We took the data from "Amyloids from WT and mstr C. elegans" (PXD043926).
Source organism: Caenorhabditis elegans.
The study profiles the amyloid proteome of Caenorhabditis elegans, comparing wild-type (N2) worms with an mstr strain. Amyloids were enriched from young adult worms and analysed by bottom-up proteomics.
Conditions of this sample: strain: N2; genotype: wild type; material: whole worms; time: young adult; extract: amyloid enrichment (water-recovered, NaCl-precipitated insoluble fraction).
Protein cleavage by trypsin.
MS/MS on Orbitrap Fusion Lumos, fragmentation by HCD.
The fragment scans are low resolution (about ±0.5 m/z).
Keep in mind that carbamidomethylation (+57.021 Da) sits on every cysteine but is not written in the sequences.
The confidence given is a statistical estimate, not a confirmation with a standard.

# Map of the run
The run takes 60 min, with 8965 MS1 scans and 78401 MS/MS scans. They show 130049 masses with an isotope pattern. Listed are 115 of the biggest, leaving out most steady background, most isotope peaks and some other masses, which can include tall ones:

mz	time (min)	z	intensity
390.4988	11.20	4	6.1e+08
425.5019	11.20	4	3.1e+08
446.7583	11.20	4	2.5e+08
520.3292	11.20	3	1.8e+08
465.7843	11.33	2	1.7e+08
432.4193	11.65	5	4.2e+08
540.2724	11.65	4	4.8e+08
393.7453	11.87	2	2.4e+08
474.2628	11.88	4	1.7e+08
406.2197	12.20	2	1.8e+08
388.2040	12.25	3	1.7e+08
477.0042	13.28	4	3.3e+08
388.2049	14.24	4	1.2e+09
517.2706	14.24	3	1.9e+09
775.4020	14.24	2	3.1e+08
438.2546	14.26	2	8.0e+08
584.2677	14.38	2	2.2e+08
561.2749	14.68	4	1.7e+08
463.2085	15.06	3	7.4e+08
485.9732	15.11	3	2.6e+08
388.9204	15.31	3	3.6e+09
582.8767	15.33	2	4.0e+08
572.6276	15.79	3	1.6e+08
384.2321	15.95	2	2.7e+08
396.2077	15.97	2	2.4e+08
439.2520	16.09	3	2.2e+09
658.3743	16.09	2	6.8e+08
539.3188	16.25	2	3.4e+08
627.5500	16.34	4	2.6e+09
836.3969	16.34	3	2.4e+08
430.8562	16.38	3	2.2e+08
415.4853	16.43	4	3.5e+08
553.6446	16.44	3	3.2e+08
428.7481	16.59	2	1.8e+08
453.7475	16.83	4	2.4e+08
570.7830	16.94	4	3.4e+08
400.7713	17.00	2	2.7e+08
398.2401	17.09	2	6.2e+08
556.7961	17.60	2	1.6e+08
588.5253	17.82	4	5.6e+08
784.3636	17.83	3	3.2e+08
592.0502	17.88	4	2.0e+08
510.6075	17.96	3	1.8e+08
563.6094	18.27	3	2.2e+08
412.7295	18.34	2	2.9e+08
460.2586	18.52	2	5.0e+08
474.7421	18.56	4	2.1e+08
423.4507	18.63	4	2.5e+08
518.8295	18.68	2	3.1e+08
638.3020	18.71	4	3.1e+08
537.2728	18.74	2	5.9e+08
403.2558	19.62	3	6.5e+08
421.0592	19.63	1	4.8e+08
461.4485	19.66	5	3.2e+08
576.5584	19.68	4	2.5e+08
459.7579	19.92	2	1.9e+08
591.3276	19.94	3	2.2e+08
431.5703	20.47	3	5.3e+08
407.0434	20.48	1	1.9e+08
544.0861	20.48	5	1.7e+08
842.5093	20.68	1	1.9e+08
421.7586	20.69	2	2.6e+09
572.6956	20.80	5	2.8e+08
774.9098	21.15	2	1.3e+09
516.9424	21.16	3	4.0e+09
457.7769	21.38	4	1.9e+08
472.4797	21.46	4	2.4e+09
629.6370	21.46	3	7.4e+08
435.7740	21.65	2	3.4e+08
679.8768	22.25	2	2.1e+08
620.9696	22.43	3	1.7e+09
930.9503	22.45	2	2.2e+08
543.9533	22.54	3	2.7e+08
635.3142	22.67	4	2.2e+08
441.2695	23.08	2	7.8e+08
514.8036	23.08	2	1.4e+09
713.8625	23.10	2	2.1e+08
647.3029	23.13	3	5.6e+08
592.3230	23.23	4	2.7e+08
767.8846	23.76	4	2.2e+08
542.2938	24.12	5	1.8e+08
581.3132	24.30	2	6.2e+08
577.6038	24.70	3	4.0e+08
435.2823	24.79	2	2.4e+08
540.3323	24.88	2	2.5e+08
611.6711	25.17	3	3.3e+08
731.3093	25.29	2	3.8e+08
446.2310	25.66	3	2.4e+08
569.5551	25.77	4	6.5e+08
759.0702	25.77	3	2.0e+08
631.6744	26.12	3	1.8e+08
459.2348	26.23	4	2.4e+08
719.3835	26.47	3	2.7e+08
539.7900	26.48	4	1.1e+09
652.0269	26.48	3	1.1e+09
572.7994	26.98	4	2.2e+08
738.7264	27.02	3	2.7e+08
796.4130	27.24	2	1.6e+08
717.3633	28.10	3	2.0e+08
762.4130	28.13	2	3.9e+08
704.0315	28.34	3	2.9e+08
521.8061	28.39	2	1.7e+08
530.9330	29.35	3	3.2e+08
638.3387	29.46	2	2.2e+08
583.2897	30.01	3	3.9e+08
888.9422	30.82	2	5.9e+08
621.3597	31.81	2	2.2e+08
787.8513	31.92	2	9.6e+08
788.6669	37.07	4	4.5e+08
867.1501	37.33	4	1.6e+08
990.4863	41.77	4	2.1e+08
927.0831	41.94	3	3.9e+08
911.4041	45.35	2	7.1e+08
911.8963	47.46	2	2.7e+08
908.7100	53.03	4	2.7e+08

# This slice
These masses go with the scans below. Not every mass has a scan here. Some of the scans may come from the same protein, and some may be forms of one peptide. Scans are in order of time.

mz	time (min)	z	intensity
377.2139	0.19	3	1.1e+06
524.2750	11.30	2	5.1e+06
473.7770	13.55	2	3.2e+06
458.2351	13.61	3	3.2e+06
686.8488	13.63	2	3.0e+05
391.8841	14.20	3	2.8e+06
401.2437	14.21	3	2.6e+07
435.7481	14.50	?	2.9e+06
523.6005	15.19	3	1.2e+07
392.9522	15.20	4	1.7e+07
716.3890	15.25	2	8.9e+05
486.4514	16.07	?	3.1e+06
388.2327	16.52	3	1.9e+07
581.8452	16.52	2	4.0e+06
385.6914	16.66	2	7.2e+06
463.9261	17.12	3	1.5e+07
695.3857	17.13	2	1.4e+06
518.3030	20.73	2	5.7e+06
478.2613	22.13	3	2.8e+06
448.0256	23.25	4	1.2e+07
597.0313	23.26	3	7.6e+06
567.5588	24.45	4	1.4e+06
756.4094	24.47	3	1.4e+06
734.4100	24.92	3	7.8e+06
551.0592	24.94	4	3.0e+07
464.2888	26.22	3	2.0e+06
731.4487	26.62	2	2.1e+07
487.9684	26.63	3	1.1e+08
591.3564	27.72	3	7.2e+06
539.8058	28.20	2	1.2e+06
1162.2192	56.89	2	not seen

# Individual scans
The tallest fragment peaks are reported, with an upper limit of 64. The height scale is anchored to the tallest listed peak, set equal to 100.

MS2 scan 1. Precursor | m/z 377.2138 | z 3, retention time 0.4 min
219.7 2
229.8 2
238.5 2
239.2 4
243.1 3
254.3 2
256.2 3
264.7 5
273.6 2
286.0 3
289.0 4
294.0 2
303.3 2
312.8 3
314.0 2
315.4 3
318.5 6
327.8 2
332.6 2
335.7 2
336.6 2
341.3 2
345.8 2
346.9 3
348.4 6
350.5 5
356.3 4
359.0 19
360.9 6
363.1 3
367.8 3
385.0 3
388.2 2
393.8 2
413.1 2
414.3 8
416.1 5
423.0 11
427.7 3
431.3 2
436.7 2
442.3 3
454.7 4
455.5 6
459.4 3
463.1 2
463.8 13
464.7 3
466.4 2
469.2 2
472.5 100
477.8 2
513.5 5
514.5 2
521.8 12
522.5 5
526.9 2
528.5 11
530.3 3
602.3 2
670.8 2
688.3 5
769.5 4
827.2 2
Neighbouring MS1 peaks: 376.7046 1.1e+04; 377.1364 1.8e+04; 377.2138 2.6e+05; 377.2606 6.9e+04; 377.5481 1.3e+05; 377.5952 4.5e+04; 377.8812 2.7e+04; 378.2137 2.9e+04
Explained peaks: {"y4^2": 264.7, "b7^2 or y3-NH3": 414.3, "y6^2": 423.0, "y3": 431.3, "b4": 442.3, "y7^2": 472.5, "y8^2": 521.8, "y4": 528.5, "y5": 688.3}
Leading candidate: SVVRCPQKR - 98%

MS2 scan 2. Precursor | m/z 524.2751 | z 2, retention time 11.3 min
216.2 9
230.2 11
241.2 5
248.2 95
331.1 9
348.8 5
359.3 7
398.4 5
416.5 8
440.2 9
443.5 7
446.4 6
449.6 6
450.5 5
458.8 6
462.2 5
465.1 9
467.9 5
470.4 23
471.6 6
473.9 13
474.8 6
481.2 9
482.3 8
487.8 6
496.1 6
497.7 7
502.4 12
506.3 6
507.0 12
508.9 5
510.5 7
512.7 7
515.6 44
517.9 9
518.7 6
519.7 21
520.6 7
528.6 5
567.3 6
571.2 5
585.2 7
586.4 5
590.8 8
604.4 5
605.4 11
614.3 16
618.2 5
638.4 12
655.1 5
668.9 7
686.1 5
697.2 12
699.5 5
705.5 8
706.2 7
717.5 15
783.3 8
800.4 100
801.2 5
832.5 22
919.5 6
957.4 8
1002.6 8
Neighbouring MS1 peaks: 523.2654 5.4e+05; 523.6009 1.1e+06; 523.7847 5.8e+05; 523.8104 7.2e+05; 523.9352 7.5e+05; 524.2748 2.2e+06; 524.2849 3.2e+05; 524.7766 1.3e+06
Explained peaks: {"b2": 216.2, "y2-H2O": 230.2, "y2": 248.2, "b3": 331.1, "y6^2": 359.3, "y4": 462.2, "y8^2": 473.9, "precursor-H2O^2": 515.6, "y6-H2O": 699.5, "y6": 717.5, "b7-NH3": 783.3, "b7": 800.4, "b7+i": 801.2, "y7": 832.5}
Leading candidate: TNDVRVDTK - 99%

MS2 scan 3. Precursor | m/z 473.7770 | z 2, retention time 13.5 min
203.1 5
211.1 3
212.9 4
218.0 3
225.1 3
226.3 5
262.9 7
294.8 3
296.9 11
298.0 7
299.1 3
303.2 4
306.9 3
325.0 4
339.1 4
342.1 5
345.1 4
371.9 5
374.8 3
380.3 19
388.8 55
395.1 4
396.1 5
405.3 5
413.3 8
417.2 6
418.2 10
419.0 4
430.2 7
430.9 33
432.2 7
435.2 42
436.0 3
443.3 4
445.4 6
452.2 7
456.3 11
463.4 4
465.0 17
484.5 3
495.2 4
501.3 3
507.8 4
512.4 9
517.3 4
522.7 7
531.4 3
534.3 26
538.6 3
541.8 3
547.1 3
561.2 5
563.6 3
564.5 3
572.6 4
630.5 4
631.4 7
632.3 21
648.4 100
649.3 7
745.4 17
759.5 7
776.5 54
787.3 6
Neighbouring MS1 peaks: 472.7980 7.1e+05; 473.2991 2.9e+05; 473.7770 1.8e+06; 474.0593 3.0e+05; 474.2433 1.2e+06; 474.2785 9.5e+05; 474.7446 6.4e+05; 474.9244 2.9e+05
Explained peaks: {"y6^2": 388.8, "b4": 413.3, "y3-H2O": 417.2, "y3-NH3": 418.2, "y3": 435.2, "precursor-H2O^2": 465.0, "b5": 512.4, "y4": 534.3, "y5": 648.4, "y5+i": 649.3, "y6": 776.5}
Leading candidate: GIKNVPYR - 90%

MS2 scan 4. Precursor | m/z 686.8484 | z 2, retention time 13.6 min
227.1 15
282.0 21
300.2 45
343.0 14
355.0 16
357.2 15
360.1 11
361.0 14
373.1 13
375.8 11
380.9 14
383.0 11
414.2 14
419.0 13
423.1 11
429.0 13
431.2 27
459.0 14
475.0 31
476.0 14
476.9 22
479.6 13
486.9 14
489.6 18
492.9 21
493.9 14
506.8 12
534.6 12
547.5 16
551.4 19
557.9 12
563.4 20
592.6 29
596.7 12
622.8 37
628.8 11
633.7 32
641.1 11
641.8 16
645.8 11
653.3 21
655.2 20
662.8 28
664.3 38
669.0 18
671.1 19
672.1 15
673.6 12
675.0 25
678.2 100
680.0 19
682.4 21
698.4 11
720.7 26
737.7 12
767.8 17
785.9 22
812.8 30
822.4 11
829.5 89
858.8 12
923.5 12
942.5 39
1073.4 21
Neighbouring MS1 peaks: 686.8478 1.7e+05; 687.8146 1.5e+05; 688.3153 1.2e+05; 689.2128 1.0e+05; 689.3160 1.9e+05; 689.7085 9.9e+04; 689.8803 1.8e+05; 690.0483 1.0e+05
Explained peaks: {"b3-H2O": 282.0, "b3": 300.2, "b4-NH3": 414.2, "b4": 431.2, "precursor-H2O^2": 678.2, "y7": 829.5, "b9": 923.5, "y8": 942.5}
Leading candidate: GNQMLGNAHFRK - 90%

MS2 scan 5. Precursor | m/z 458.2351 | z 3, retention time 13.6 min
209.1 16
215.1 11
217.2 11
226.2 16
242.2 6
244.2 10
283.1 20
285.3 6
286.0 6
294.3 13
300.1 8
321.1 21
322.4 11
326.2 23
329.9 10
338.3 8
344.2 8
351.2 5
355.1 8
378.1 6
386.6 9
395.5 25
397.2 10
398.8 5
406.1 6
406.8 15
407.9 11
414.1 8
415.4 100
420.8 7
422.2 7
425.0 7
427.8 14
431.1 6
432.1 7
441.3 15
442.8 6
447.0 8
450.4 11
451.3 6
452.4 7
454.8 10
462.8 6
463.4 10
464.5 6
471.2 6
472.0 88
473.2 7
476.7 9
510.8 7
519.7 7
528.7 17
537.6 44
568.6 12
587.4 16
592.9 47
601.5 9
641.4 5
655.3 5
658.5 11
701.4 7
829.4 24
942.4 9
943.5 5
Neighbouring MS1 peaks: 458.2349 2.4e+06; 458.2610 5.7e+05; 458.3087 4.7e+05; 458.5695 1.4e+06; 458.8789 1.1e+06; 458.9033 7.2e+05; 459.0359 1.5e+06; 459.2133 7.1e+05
The same neutral mass as scan 4, at another charge and at about the same time. Recurring here: scan 4's b3, b4, y7 and y8.
Explained peaks: {"b3-NH3": 283.1, "y4^2": 294.3, "b3": 300.1, "y5^2": 329.9, "y6^2": 386.6, "b4-NH3": 414.1, "y7^2": 415.4, "b4": 431.1, "y3": 450.4, "y8^2": 472.0, "y9^2": 537.6, "y4": 587.4, "y10^2": 601.5, "y5-NH3": 641.4, "y5 or y11^2": 658.5, "y7": 829.4, "y8": 942.4, "y8+i": 943.5}
Leading candidate: GNQMLGNAHFRK - 99%

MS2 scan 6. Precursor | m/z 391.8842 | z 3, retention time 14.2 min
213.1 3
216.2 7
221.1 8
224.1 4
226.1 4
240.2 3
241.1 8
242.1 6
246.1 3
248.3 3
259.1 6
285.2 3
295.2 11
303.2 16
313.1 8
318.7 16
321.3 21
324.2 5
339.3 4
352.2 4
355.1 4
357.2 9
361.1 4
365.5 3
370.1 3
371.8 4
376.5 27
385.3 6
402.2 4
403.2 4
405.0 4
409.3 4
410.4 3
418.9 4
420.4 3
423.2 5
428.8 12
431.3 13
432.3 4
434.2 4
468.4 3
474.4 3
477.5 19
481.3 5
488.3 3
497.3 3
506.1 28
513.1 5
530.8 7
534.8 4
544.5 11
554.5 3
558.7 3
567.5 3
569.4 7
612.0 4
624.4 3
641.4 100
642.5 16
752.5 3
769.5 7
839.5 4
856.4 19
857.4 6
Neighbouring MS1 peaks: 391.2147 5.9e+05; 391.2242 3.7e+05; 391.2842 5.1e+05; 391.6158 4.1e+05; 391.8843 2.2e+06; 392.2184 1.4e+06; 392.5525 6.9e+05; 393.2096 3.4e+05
Explained peaks: {"b2": 221.1, "y3": 303.2, "y9^3": 318.7, "y6^2": 321.3, "y8^2": 428.8, "y4": 431.3, "y4+i": 432.3, "y9^2": 477.5, "y10^2": 506.1, "y5": 544.5, "y6": 641.4, "y6+i": 642.5, "y7": 769.5, "y8": 856.4, "y8+i": 857.4}
Leading candidate: YGPSQPLKGAR - 99%

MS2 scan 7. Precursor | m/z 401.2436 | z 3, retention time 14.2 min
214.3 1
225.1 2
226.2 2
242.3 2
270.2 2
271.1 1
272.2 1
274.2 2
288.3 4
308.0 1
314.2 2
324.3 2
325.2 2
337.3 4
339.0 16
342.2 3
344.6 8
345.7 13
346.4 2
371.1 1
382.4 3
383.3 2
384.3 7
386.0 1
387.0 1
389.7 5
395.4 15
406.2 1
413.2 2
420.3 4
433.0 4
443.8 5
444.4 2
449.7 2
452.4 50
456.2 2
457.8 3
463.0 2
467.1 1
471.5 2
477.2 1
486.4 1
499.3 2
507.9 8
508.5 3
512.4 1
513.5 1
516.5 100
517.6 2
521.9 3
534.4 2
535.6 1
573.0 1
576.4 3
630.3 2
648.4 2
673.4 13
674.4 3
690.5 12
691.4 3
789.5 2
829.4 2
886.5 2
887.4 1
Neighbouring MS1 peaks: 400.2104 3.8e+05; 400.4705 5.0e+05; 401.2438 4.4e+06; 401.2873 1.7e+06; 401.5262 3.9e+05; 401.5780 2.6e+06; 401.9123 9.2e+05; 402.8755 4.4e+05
Explained peaks: {"y8^3": 344.6, "y5^2": 345.7, "y7^2": 452.4, "y8^2": 516.5, "y4-NH3": 576.4, "y5-NH3": 673.4, "y5-NH3+i": 674.4, "y5": 690.5, "y5+i": 691.4}
Leading candidate: GIKNVPYRVR - 99%

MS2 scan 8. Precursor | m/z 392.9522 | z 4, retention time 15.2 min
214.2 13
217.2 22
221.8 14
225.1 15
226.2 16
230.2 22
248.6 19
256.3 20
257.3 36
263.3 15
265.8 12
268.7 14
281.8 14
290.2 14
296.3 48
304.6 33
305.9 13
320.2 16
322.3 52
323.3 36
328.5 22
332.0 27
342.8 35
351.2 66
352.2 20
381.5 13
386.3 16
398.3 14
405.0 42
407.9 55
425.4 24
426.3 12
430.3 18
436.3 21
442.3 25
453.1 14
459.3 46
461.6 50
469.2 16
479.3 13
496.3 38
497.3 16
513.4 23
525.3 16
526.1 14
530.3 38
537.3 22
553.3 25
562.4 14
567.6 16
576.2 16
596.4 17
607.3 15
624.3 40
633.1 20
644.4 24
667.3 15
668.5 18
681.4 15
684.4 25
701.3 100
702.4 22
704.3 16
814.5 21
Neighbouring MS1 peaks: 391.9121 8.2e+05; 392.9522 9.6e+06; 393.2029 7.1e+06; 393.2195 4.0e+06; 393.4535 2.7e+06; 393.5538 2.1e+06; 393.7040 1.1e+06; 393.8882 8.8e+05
Explained peaks: {"y2": 322.3, "y6^2": 351.2, "y7^2": 407.9, "y3-NH3": 442.3, "y3": 459.3, "b5-NH3": 479.3, "b5": 496.3, "b5+i": 497.3, "y4": 530.3, "y9^2": 537.3, "a6": 596.4, "b6-NH3": 607.3, "b6 or b12^2": 624.3, "y5": 644.4, "y6-NH3": 684.4, "y6": 701.3, "y6+i": 702.4, "y7": 814.5}
Leading candidate: APRGNQMLGNAHFR - 99%

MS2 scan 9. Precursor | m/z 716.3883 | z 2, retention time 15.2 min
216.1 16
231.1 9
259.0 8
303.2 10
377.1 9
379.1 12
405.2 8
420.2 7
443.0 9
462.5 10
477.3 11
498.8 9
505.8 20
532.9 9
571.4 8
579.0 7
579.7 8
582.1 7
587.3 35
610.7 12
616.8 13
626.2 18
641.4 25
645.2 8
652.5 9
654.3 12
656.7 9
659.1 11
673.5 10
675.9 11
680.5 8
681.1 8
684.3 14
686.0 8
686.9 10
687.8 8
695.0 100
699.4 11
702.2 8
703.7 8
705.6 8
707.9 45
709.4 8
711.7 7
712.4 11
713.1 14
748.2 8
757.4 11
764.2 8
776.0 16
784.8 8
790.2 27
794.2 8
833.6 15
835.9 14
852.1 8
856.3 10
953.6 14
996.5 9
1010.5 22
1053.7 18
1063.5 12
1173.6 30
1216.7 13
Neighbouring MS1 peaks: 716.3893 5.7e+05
Compared with scan 6, this peptide measures about 258.13 Da heavier. Recurring here: that scan's y3, y6, y8, y9^2 and y10^2.
Explained peaks: {"a2": 231.1, "b2": 259.0, "y3": 303.2, "b3-NH3": 405.2, "y9^2": 477.3, "y10^2": 505.8, "y11^2": 587.3, "y6": 641.4, "b6-H2O": 645.2, "y8": 856.3, "y9": 953.6, "y10": 1010.5, "y11": 1173.6}
Leading candidate: SK(carb)YGPSQPLKGAR - 80%; SKYGPSQPLK(carb)GAR - 5%

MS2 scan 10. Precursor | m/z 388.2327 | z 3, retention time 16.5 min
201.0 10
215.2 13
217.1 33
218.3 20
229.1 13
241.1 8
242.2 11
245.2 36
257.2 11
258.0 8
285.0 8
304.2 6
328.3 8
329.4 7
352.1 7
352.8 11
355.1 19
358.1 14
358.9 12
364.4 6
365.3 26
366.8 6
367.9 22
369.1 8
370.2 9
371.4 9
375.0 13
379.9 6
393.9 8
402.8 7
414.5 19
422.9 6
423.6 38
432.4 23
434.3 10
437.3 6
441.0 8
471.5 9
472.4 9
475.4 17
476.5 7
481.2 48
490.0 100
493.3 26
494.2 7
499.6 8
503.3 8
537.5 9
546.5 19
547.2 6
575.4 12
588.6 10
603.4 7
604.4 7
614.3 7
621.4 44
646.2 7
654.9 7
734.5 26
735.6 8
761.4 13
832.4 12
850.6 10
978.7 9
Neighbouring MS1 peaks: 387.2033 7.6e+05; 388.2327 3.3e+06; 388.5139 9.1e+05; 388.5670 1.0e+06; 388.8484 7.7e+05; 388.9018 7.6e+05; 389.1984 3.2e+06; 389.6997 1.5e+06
Explained peaks: {"y3": 365.3, "y6^2": 367.9, "y7^2": 432.4, "y8^2": 490.0, "y4": 493.3, "y4+i": 494.2, "y9-H2O^2": 537.5, "y9^2": 546.5, "y5": 621.4, "y6": 734.5, "y6+i": 735.6, "y8": 978.7}
Leading candidate: AIDEIKKFAK - 99%

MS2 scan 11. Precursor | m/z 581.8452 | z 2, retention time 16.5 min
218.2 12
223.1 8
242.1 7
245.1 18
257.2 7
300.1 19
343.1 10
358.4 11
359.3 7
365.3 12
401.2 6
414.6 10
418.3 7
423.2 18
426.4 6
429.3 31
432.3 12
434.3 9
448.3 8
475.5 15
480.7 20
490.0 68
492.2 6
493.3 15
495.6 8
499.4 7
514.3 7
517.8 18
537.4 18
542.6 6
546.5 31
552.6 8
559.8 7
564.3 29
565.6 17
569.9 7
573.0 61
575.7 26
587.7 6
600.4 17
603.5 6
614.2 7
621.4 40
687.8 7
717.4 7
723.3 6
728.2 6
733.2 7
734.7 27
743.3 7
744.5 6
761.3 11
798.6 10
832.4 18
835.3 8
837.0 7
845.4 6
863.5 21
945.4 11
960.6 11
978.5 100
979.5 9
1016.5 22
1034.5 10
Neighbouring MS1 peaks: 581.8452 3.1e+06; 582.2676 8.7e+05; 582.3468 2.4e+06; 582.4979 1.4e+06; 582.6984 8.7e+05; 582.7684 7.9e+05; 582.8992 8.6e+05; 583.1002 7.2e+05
Same neutral mass as scan 10, in a different charge state and at about the same time. The peaks in common include scan 10's y3, y4, y5, y7^2, y8, y8^2 and y9^2.
Explained peaks: {"y2": 218.2, "b3": 300.1, "y3": 365.3, "a4": 401.2, "b4": 429.3, "y7^2": 432.3, "y8^2": 490.0, "y4": 493.3, "a5": 514.3, "y9-H2O^2": 537.4, "y9^2": 546.5, "precursor-H2O^2": 573.0, "y5": 621.4, "y6-NH3": 717.4, "b7": 798.6, "y7": 863.5, "b8": 945.4, "y8-H2O": 960.6, "y8": 978.5, "y8+i": 979.5, "b9": 1016.5}
Leading candidate: AIDEIKKFAK - 99%

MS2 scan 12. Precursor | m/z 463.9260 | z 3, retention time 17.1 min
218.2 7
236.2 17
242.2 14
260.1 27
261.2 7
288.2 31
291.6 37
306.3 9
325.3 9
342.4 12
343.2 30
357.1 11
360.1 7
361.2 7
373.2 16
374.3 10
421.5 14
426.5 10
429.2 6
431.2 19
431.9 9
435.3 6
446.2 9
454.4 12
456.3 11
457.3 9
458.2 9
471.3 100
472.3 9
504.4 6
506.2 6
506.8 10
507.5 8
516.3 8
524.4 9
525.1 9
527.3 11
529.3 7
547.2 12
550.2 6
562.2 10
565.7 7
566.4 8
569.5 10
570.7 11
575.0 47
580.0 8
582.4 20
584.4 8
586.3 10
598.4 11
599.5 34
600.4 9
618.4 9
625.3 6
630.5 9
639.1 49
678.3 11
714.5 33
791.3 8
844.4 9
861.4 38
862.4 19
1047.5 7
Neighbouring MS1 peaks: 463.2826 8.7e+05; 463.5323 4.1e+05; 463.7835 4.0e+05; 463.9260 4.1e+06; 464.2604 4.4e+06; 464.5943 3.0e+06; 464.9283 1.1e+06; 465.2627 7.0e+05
Explained peaks: {"y4^2": 236.2, "b2": 242.2, "y7^3": 288.2, "b3-H2O": 325.3, "b3": 343.2, "y3": 374.3, "y10^3": 426.5, "y7^2": 431.2, "precursor-H2O^3": 458.2, "y4": 471.3, "y4+i": 472.3, "y8^2": 524.4, "b4": 529.3, "y9^2": 575.0, "y5": 599.5, "y5+i": 600.4, "y10^2": 639.1, "y6": 714.5, "b6": 791.3, "y7": 861.4, "y7+i": 862.4, "y8": 1047.5}
Leading candidate: IKTWFDQPARK - 99%

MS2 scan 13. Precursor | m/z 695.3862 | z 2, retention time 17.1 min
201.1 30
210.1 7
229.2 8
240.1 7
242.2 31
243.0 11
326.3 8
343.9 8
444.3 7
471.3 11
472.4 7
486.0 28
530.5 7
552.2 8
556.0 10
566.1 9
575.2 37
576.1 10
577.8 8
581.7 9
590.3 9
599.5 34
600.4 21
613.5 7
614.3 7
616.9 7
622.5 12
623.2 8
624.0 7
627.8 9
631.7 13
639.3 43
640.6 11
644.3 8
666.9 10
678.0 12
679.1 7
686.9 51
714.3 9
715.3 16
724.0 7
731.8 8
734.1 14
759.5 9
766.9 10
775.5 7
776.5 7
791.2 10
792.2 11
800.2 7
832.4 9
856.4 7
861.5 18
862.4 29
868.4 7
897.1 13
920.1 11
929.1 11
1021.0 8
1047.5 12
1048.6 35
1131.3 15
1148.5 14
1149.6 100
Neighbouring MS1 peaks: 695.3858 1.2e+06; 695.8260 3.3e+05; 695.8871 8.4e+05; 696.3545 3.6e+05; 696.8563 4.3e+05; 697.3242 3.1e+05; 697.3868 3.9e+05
The same neutral mass as scan 12, at another charge and at about the same time. The peaks in common include scan 12's b6, y4, y5, y6, y7, y8, y9^2 and y10^2.
Explained peaks: {"b2": 242.2, "b3-NH3": 326.3, "y4": 471.3, "y9^2": 575.2, "y5": 599.5, "b10^2": 622.5, "y10^2": 639.3, "y6": 714.3, "b6": 791.2, "y7": 861.5, "y8": 1047.5, "y9": 1148.5}
Leading candidate: IKTWFDQPARK - 99%

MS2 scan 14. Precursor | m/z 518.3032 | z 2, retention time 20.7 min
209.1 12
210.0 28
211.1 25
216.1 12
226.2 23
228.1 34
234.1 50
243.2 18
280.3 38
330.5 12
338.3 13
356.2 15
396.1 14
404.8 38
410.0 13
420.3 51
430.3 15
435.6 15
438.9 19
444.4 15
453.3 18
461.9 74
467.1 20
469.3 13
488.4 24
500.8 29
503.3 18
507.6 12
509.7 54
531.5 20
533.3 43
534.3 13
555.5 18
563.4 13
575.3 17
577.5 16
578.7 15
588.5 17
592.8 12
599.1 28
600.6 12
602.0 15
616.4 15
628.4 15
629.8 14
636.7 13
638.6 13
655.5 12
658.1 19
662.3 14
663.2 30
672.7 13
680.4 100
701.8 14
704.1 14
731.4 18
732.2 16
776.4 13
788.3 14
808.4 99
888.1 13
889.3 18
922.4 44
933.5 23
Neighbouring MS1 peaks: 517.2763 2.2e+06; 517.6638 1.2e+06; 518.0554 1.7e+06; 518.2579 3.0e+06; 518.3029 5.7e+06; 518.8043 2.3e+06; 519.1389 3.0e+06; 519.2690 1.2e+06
Explained peaks: {"y2-H2O": 216.1, "b2": 228.1, "y2": 234.1, "b3": 356.2, "y6^2": 404.8, "y3": 420.3, "y7^2": 461.9, "b4": 503.3, "precursor-H2O^2": 509.7, "y4": 533.3, "y4+i": 534.3, "b5": 616.4, "y5-H2O": 662.3, "y5": 680.4, "y6": 808.4, "y7": 922.4}
Leading candidate: LNKFIWSK - 99%

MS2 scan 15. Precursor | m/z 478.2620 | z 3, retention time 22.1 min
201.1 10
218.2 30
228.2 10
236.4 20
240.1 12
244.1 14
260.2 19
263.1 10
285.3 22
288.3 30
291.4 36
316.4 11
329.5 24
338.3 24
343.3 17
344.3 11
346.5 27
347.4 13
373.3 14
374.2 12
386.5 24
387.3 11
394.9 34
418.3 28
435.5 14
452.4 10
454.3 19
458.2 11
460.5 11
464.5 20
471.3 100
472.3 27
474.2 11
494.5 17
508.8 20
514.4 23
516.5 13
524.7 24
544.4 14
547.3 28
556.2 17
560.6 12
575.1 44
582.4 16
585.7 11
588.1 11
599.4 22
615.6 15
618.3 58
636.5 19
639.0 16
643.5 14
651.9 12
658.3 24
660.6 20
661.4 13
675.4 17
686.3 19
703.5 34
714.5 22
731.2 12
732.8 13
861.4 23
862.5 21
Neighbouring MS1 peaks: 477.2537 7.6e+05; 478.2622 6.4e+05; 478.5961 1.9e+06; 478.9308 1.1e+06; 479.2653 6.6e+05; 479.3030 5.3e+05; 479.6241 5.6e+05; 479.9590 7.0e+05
Compared with scan 13, this peptide measures about 43.01 Da heavier. Recurring here: that scan's y4, y5, y6, y7 and y9^2. Shifted by that mass, divided by the ion's charge: that scan's b2 to 285.3, y10^2 to 660.6.
Explained peaks: {"b2": 285.3, "y7^3": 288.3, "y4": 471.3, "y4+i": 472.3, "y9^2": 575.1, "y5": 599.4, "y10^2": 660.6, "y6": 714.5, "y7": 861.4}
Leading candidate: IK(carb)TWFDQPARK - 85%; anything else - 15%

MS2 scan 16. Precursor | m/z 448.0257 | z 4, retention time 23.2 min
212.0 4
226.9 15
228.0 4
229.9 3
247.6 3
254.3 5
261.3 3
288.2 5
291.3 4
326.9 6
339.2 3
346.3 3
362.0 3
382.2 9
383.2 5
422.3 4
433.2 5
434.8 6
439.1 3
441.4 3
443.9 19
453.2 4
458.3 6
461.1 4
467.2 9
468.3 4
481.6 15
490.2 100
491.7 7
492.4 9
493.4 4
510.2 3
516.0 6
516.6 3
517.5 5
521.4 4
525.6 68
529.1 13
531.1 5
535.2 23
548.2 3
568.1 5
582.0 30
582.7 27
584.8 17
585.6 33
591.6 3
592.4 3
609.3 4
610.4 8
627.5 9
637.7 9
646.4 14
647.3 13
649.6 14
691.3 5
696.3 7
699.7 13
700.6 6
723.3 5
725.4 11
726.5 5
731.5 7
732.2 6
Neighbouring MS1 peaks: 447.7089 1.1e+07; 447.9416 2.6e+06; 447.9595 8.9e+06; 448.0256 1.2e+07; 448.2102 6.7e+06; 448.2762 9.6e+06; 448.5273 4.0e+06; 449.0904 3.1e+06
Explained peaks: {"y2": 288.2, "y4": 458.3, "y9^2": 490.2, "y10^2": 525.6, "y5": 529.1, "y6-H2O or b6-NH3": 610.4, "b6": 627.5, "y12^2": 646.4, "y7": 725.4, "y7+i": 726.5}
Leading candidate: QAKAVEIAPRPVAGLLR - 99%

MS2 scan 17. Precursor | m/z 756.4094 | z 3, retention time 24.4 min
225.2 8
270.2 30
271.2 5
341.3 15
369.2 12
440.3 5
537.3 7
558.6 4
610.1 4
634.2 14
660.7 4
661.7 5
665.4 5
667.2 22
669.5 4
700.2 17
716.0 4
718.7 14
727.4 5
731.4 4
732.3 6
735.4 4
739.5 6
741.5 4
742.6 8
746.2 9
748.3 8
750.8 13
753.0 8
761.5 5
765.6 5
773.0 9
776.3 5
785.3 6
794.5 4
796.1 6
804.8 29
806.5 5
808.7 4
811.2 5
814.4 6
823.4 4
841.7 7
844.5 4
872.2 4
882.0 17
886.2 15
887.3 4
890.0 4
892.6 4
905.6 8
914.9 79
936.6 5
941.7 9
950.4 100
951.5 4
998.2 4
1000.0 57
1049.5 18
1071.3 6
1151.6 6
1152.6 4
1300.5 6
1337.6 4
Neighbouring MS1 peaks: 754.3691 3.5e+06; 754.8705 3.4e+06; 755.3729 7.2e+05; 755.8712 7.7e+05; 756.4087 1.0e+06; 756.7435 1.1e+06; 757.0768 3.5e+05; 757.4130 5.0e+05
Explained peaks: {"b3": 270.2, "a4": 341.3, "b4": 369.2, "b5": 440.3, "y5": 537.3, "y20^3": 634.2, "y6": 665.4, "y22^3": 700.2, "y15^2": 718.7, "precursor-H2O^3": 750.8, "y7-NH3": 761.5, "y17^2": 804.8, "b9-H2O": 814.4, "y18^2": 886.2, "y19^2": 914.9, "y9": 936.6, "y20^2": 950.4, "y21^2": 1000.0, "y22^2": 1049.5, "y12": 1151.6, "y12+i": 1152.6}
Leading candidate: VAVVAGYGDVGKGSAASLKAFGSR - 99%

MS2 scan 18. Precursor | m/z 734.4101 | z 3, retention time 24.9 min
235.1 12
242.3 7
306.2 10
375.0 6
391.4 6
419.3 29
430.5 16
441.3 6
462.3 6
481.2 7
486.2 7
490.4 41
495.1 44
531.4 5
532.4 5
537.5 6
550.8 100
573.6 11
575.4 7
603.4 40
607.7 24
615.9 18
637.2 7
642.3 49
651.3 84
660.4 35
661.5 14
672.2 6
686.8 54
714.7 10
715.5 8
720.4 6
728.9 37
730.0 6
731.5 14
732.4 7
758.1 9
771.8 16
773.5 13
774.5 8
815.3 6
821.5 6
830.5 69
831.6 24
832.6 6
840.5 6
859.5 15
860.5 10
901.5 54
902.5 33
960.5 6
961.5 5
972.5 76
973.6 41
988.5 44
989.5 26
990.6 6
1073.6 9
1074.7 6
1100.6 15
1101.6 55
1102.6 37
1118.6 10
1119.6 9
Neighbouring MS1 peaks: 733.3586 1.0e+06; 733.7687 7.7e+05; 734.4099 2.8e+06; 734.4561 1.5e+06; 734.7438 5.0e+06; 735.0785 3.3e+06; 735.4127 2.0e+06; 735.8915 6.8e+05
Explained peaks: {"b8^2": 430.5, "b9^2": 495.1, "b5": 531.4, "y11^2": 550.8, "y12^2": 607.7, "b12^2": 651.3, "y6": 660.4, "y6+i": 661.5, "b13^2": 686.8, "b14^2": 714.7, "b7": 731.5, "b7+i": 732.4, "b15^2": 771.8, "y7": 773.5, "y7+i": 774.5, "y8": 830.5, "y8+i": 831.6, "b8": 859.5, "b8+i": 860.5, "y9": 901.5, "y9+i": 902.5, "a9": 960.5, "y10": 972.5, "y10+i": 973.6, "b9": 988.5, "b9+i": 989.5, "y11": 1100.6, "b10": 1101.6, "b10+i": 1102.6}
Leading candidate: LGRGFSLQELKAAGISQAQAR - 99%

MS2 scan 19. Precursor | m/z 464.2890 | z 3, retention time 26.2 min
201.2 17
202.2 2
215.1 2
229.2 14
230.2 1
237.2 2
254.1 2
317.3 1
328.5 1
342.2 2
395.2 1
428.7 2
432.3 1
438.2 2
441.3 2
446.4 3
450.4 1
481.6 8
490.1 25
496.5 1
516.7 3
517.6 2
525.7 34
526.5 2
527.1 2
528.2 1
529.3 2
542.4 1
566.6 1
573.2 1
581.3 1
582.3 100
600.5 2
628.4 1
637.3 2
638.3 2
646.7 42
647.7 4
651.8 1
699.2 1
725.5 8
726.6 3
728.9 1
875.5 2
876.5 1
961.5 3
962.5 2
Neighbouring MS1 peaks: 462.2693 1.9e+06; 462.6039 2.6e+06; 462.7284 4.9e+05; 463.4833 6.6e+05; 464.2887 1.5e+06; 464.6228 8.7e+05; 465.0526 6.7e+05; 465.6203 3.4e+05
Against scan 16, this peptide measures about 398.23 Da lighter. Shared peaks include that scan's y5, y7, y9^2, y10^2 and y12^2. Shifted by that mass: scan 16's b6 to 229.2 (b2 here).
Explained peaks: {"a2 or y3^2": 201.2, "b2": 229.2, "b3": 342.2, "y9^2": 490.1, "y10^2": 525.7, "y5": 529.3, "y11^2": 582.3, "y12^2": 646.7, "y7": 725.5, "y7+i": 726.6}
Leading candidate: VEIAPRPVAGLLR - 99%

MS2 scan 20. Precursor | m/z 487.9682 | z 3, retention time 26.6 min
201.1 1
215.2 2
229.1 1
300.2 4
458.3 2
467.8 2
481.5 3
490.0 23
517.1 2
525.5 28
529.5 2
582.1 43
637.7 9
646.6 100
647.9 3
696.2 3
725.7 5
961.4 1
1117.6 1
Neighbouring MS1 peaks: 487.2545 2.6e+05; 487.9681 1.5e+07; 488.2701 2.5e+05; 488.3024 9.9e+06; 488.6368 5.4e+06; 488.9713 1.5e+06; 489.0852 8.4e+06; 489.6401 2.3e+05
Against scan 19, this peptide measures about 71.04 Da heavier. Shared peaks include scan 19's y5, y7, y9^2, y10^2, y11^2 and y12^2. Moved by the same mass: that scan's b2 to 300.2 (b3 here).
Explained peaks: {"b3": 300.2, "y4": 458.3, "y9^2": 490.0, "y10^2": 525.5, "y5": 529.5, "y11^2": 582.1, "y12-H2O^2": 637.7, "y12^2": 646.6, "y13^2": 696.2, "y7": 725.7}
Leading candidate: AVEIAPRPVAGLLR - 99%

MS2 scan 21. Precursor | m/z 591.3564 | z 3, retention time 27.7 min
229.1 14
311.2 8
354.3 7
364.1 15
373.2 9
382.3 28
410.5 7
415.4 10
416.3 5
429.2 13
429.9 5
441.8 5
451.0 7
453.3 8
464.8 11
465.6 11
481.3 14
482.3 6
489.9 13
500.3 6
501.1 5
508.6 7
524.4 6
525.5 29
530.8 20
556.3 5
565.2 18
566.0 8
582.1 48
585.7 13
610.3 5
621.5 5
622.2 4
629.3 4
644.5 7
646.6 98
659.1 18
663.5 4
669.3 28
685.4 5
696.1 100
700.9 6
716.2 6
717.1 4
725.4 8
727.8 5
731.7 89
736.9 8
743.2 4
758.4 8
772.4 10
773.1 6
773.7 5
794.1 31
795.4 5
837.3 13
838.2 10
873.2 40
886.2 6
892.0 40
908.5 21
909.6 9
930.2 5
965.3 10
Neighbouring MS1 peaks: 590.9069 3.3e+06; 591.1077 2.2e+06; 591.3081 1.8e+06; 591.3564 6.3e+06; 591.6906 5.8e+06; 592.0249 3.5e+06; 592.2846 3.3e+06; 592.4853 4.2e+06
Relative to scan 16, the neutral mass is about 17.03 Da lighter. The peaks in common include scan 16's y7, y9^2, y10^2 and y12^2. Shifted by that mass: that scan's b6 to 610.3.
Explained peaks: {"b3": 311.2, "b4": 382.3, "b12^3": 415.4, "b5": 481.3, "b5+i": 482.3, "y9^2": 489.9, "b10^2": 524.4, "y10^2": 525.5, "y15^3": 530.8, "y11^2": 582.1, "precursor-H2O^3": 585.7, "b6": 610.3, "y12^2": 646.6, "y13^2": 696.1, "y7": 725.4, "y14^2": 731.7, "b15^2": 743.2}
Leading candidate: (pyro)-QAKAVEIAPRPVAGLLR - 98%

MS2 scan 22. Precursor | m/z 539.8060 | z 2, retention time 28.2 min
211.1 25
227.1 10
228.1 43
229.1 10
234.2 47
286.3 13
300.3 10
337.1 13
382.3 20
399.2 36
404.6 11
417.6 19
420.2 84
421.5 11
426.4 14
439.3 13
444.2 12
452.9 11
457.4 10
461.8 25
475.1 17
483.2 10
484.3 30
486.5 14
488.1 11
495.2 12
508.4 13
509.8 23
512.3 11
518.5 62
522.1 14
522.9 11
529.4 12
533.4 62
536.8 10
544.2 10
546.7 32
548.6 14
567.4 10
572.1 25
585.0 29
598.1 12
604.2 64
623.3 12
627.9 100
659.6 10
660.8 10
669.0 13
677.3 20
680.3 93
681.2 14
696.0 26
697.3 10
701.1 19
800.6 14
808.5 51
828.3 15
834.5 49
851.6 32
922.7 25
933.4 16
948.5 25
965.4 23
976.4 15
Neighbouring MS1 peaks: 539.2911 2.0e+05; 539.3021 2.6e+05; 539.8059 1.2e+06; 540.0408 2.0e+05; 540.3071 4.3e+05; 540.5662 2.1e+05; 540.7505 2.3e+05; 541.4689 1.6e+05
Relative to scan 14, the neutral mass is about 43.01 Da heavier. The peaks in common include scan 14's b2, y2, y3, y4 and y5. Shifted by that mass, divided by the ion's charge: that scan's b3 to 399.2, y6 to 851.6, y6^2 to 426.4, y7 to 965.4.
Explained peaks: {"b2-NH3": 211.1, "b2": 228.1, "y2": 234.2, "b3-NH3": 382.3, "b3": 399.2, "y3": 420.2, "y6^2": 426.4, "y4": 533.4, "y5": 680.3, "y5+i": 681.2, "y6": 851.6, "y7-NH3": 948.5, "y7": 965.4}
Leading candidate: LNK(carb)FIWSK - 90%

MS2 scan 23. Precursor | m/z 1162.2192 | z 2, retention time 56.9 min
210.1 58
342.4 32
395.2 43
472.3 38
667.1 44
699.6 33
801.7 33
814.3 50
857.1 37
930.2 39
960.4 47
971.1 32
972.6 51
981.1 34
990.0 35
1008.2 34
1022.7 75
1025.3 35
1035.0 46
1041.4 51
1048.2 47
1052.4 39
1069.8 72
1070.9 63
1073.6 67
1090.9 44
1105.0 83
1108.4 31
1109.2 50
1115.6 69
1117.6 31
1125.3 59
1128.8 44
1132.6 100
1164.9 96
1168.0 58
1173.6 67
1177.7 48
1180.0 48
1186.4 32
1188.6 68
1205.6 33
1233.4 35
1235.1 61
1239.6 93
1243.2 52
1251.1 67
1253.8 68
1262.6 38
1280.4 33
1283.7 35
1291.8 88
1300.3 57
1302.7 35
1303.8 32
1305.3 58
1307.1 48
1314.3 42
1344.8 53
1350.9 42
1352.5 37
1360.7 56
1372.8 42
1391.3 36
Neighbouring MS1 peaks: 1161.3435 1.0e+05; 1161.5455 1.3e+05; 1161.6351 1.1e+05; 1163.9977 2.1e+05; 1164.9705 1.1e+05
Explained peaks: no ion series assigned
Leading candidate: none found

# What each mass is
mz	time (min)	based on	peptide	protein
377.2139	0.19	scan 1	SVVRCPQKR	rpl-13
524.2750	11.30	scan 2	TNDVRVDTK	rpl-31
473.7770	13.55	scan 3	GIKNVPYR	rpl-31
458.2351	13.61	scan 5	GNQMLGNAHFRK	rpl-13
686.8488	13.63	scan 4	GNQMLGNAHFRK	rpl-13
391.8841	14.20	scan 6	YGPSQPLKGAR	ahcy-1
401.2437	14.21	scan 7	GIKNVPYRVR	rpl-31
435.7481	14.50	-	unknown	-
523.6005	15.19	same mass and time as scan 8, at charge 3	APRGNQMLGNAHFR	rpl-13
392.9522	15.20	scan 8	APRGNQMLGNAHFR	rpl-13
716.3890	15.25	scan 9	SK(carb)YGPSQPLKGAR (site uncertain)	ahcy-1
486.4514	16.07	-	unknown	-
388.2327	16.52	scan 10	AIDEIKKFAK	rpl-31
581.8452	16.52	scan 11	AIDEIKKFAK	rpl-31
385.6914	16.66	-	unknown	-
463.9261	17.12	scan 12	IKTWFDQPARK	rpl-13
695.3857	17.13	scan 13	IKTWFDQPARK	rpl-13
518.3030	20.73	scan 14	LNKFIWSK	rpl-31
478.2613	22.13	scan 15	IK(carb)TWFDQPARK	rpl-13
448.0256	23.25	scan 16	QAKAVEIAPRPVAGLLR	rpl-13
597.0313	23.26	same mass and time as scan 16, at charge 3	QAKAVEIAPRPVAGLLR	rpl-13
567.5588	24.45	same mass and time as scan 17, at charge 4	VAVVAGYGDVGKGSAASLKAFGSR	ahcy-1
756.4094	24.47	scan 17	VAVVAGYGDVGKGSAASLKAFGSR	ahcy-1
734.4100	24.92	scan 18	LGRGFSLQELKAAGISQAQAR	rpl-13
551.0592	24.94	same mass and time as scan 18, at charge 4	LGRGFSLQELKAAGISQAQAR	rpl-13
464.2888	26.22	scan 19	VEIAPRPVAGLLR	rpl-13
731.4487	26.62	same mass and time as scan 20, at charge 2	AVEIAPRPVAGLLR	rpl-13
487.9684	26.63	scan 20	AVEIAPRPVAGLLR	rpl-13
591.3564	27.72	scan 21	(pyro)-QAKAVEIAPRPVAGLLR	rpl-13
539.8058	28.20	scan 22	LNK(carb)FIWSK	rpl-31
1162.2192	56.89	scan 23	unknown	-

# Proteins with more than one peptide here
- Scans 1, 4, 5, 8, 12, 13, 15, 16, 18, 19, 20 and 21: 8 peptides of Large ribosomal subunit protein eL13 (rpl-13, P91128). These scans cover residues 2-16, 22-32, 40-65 and 72-92 of its 207 residues.
- Scans 2, 3, 7, 10, 11, 14 and 22: 5 peptides of Large ribosomal subunit protein eL31 (rpl-31, Q9U332). These scans cover residues 41-50 and 55-81 of its 122 residues.
- Scans 6, 9 and 17: 3 peptides of Adenosylhomocysteinase (ahcy-1, P27604). These scans cover residues 38-50 and 217-240 of its 437 residues.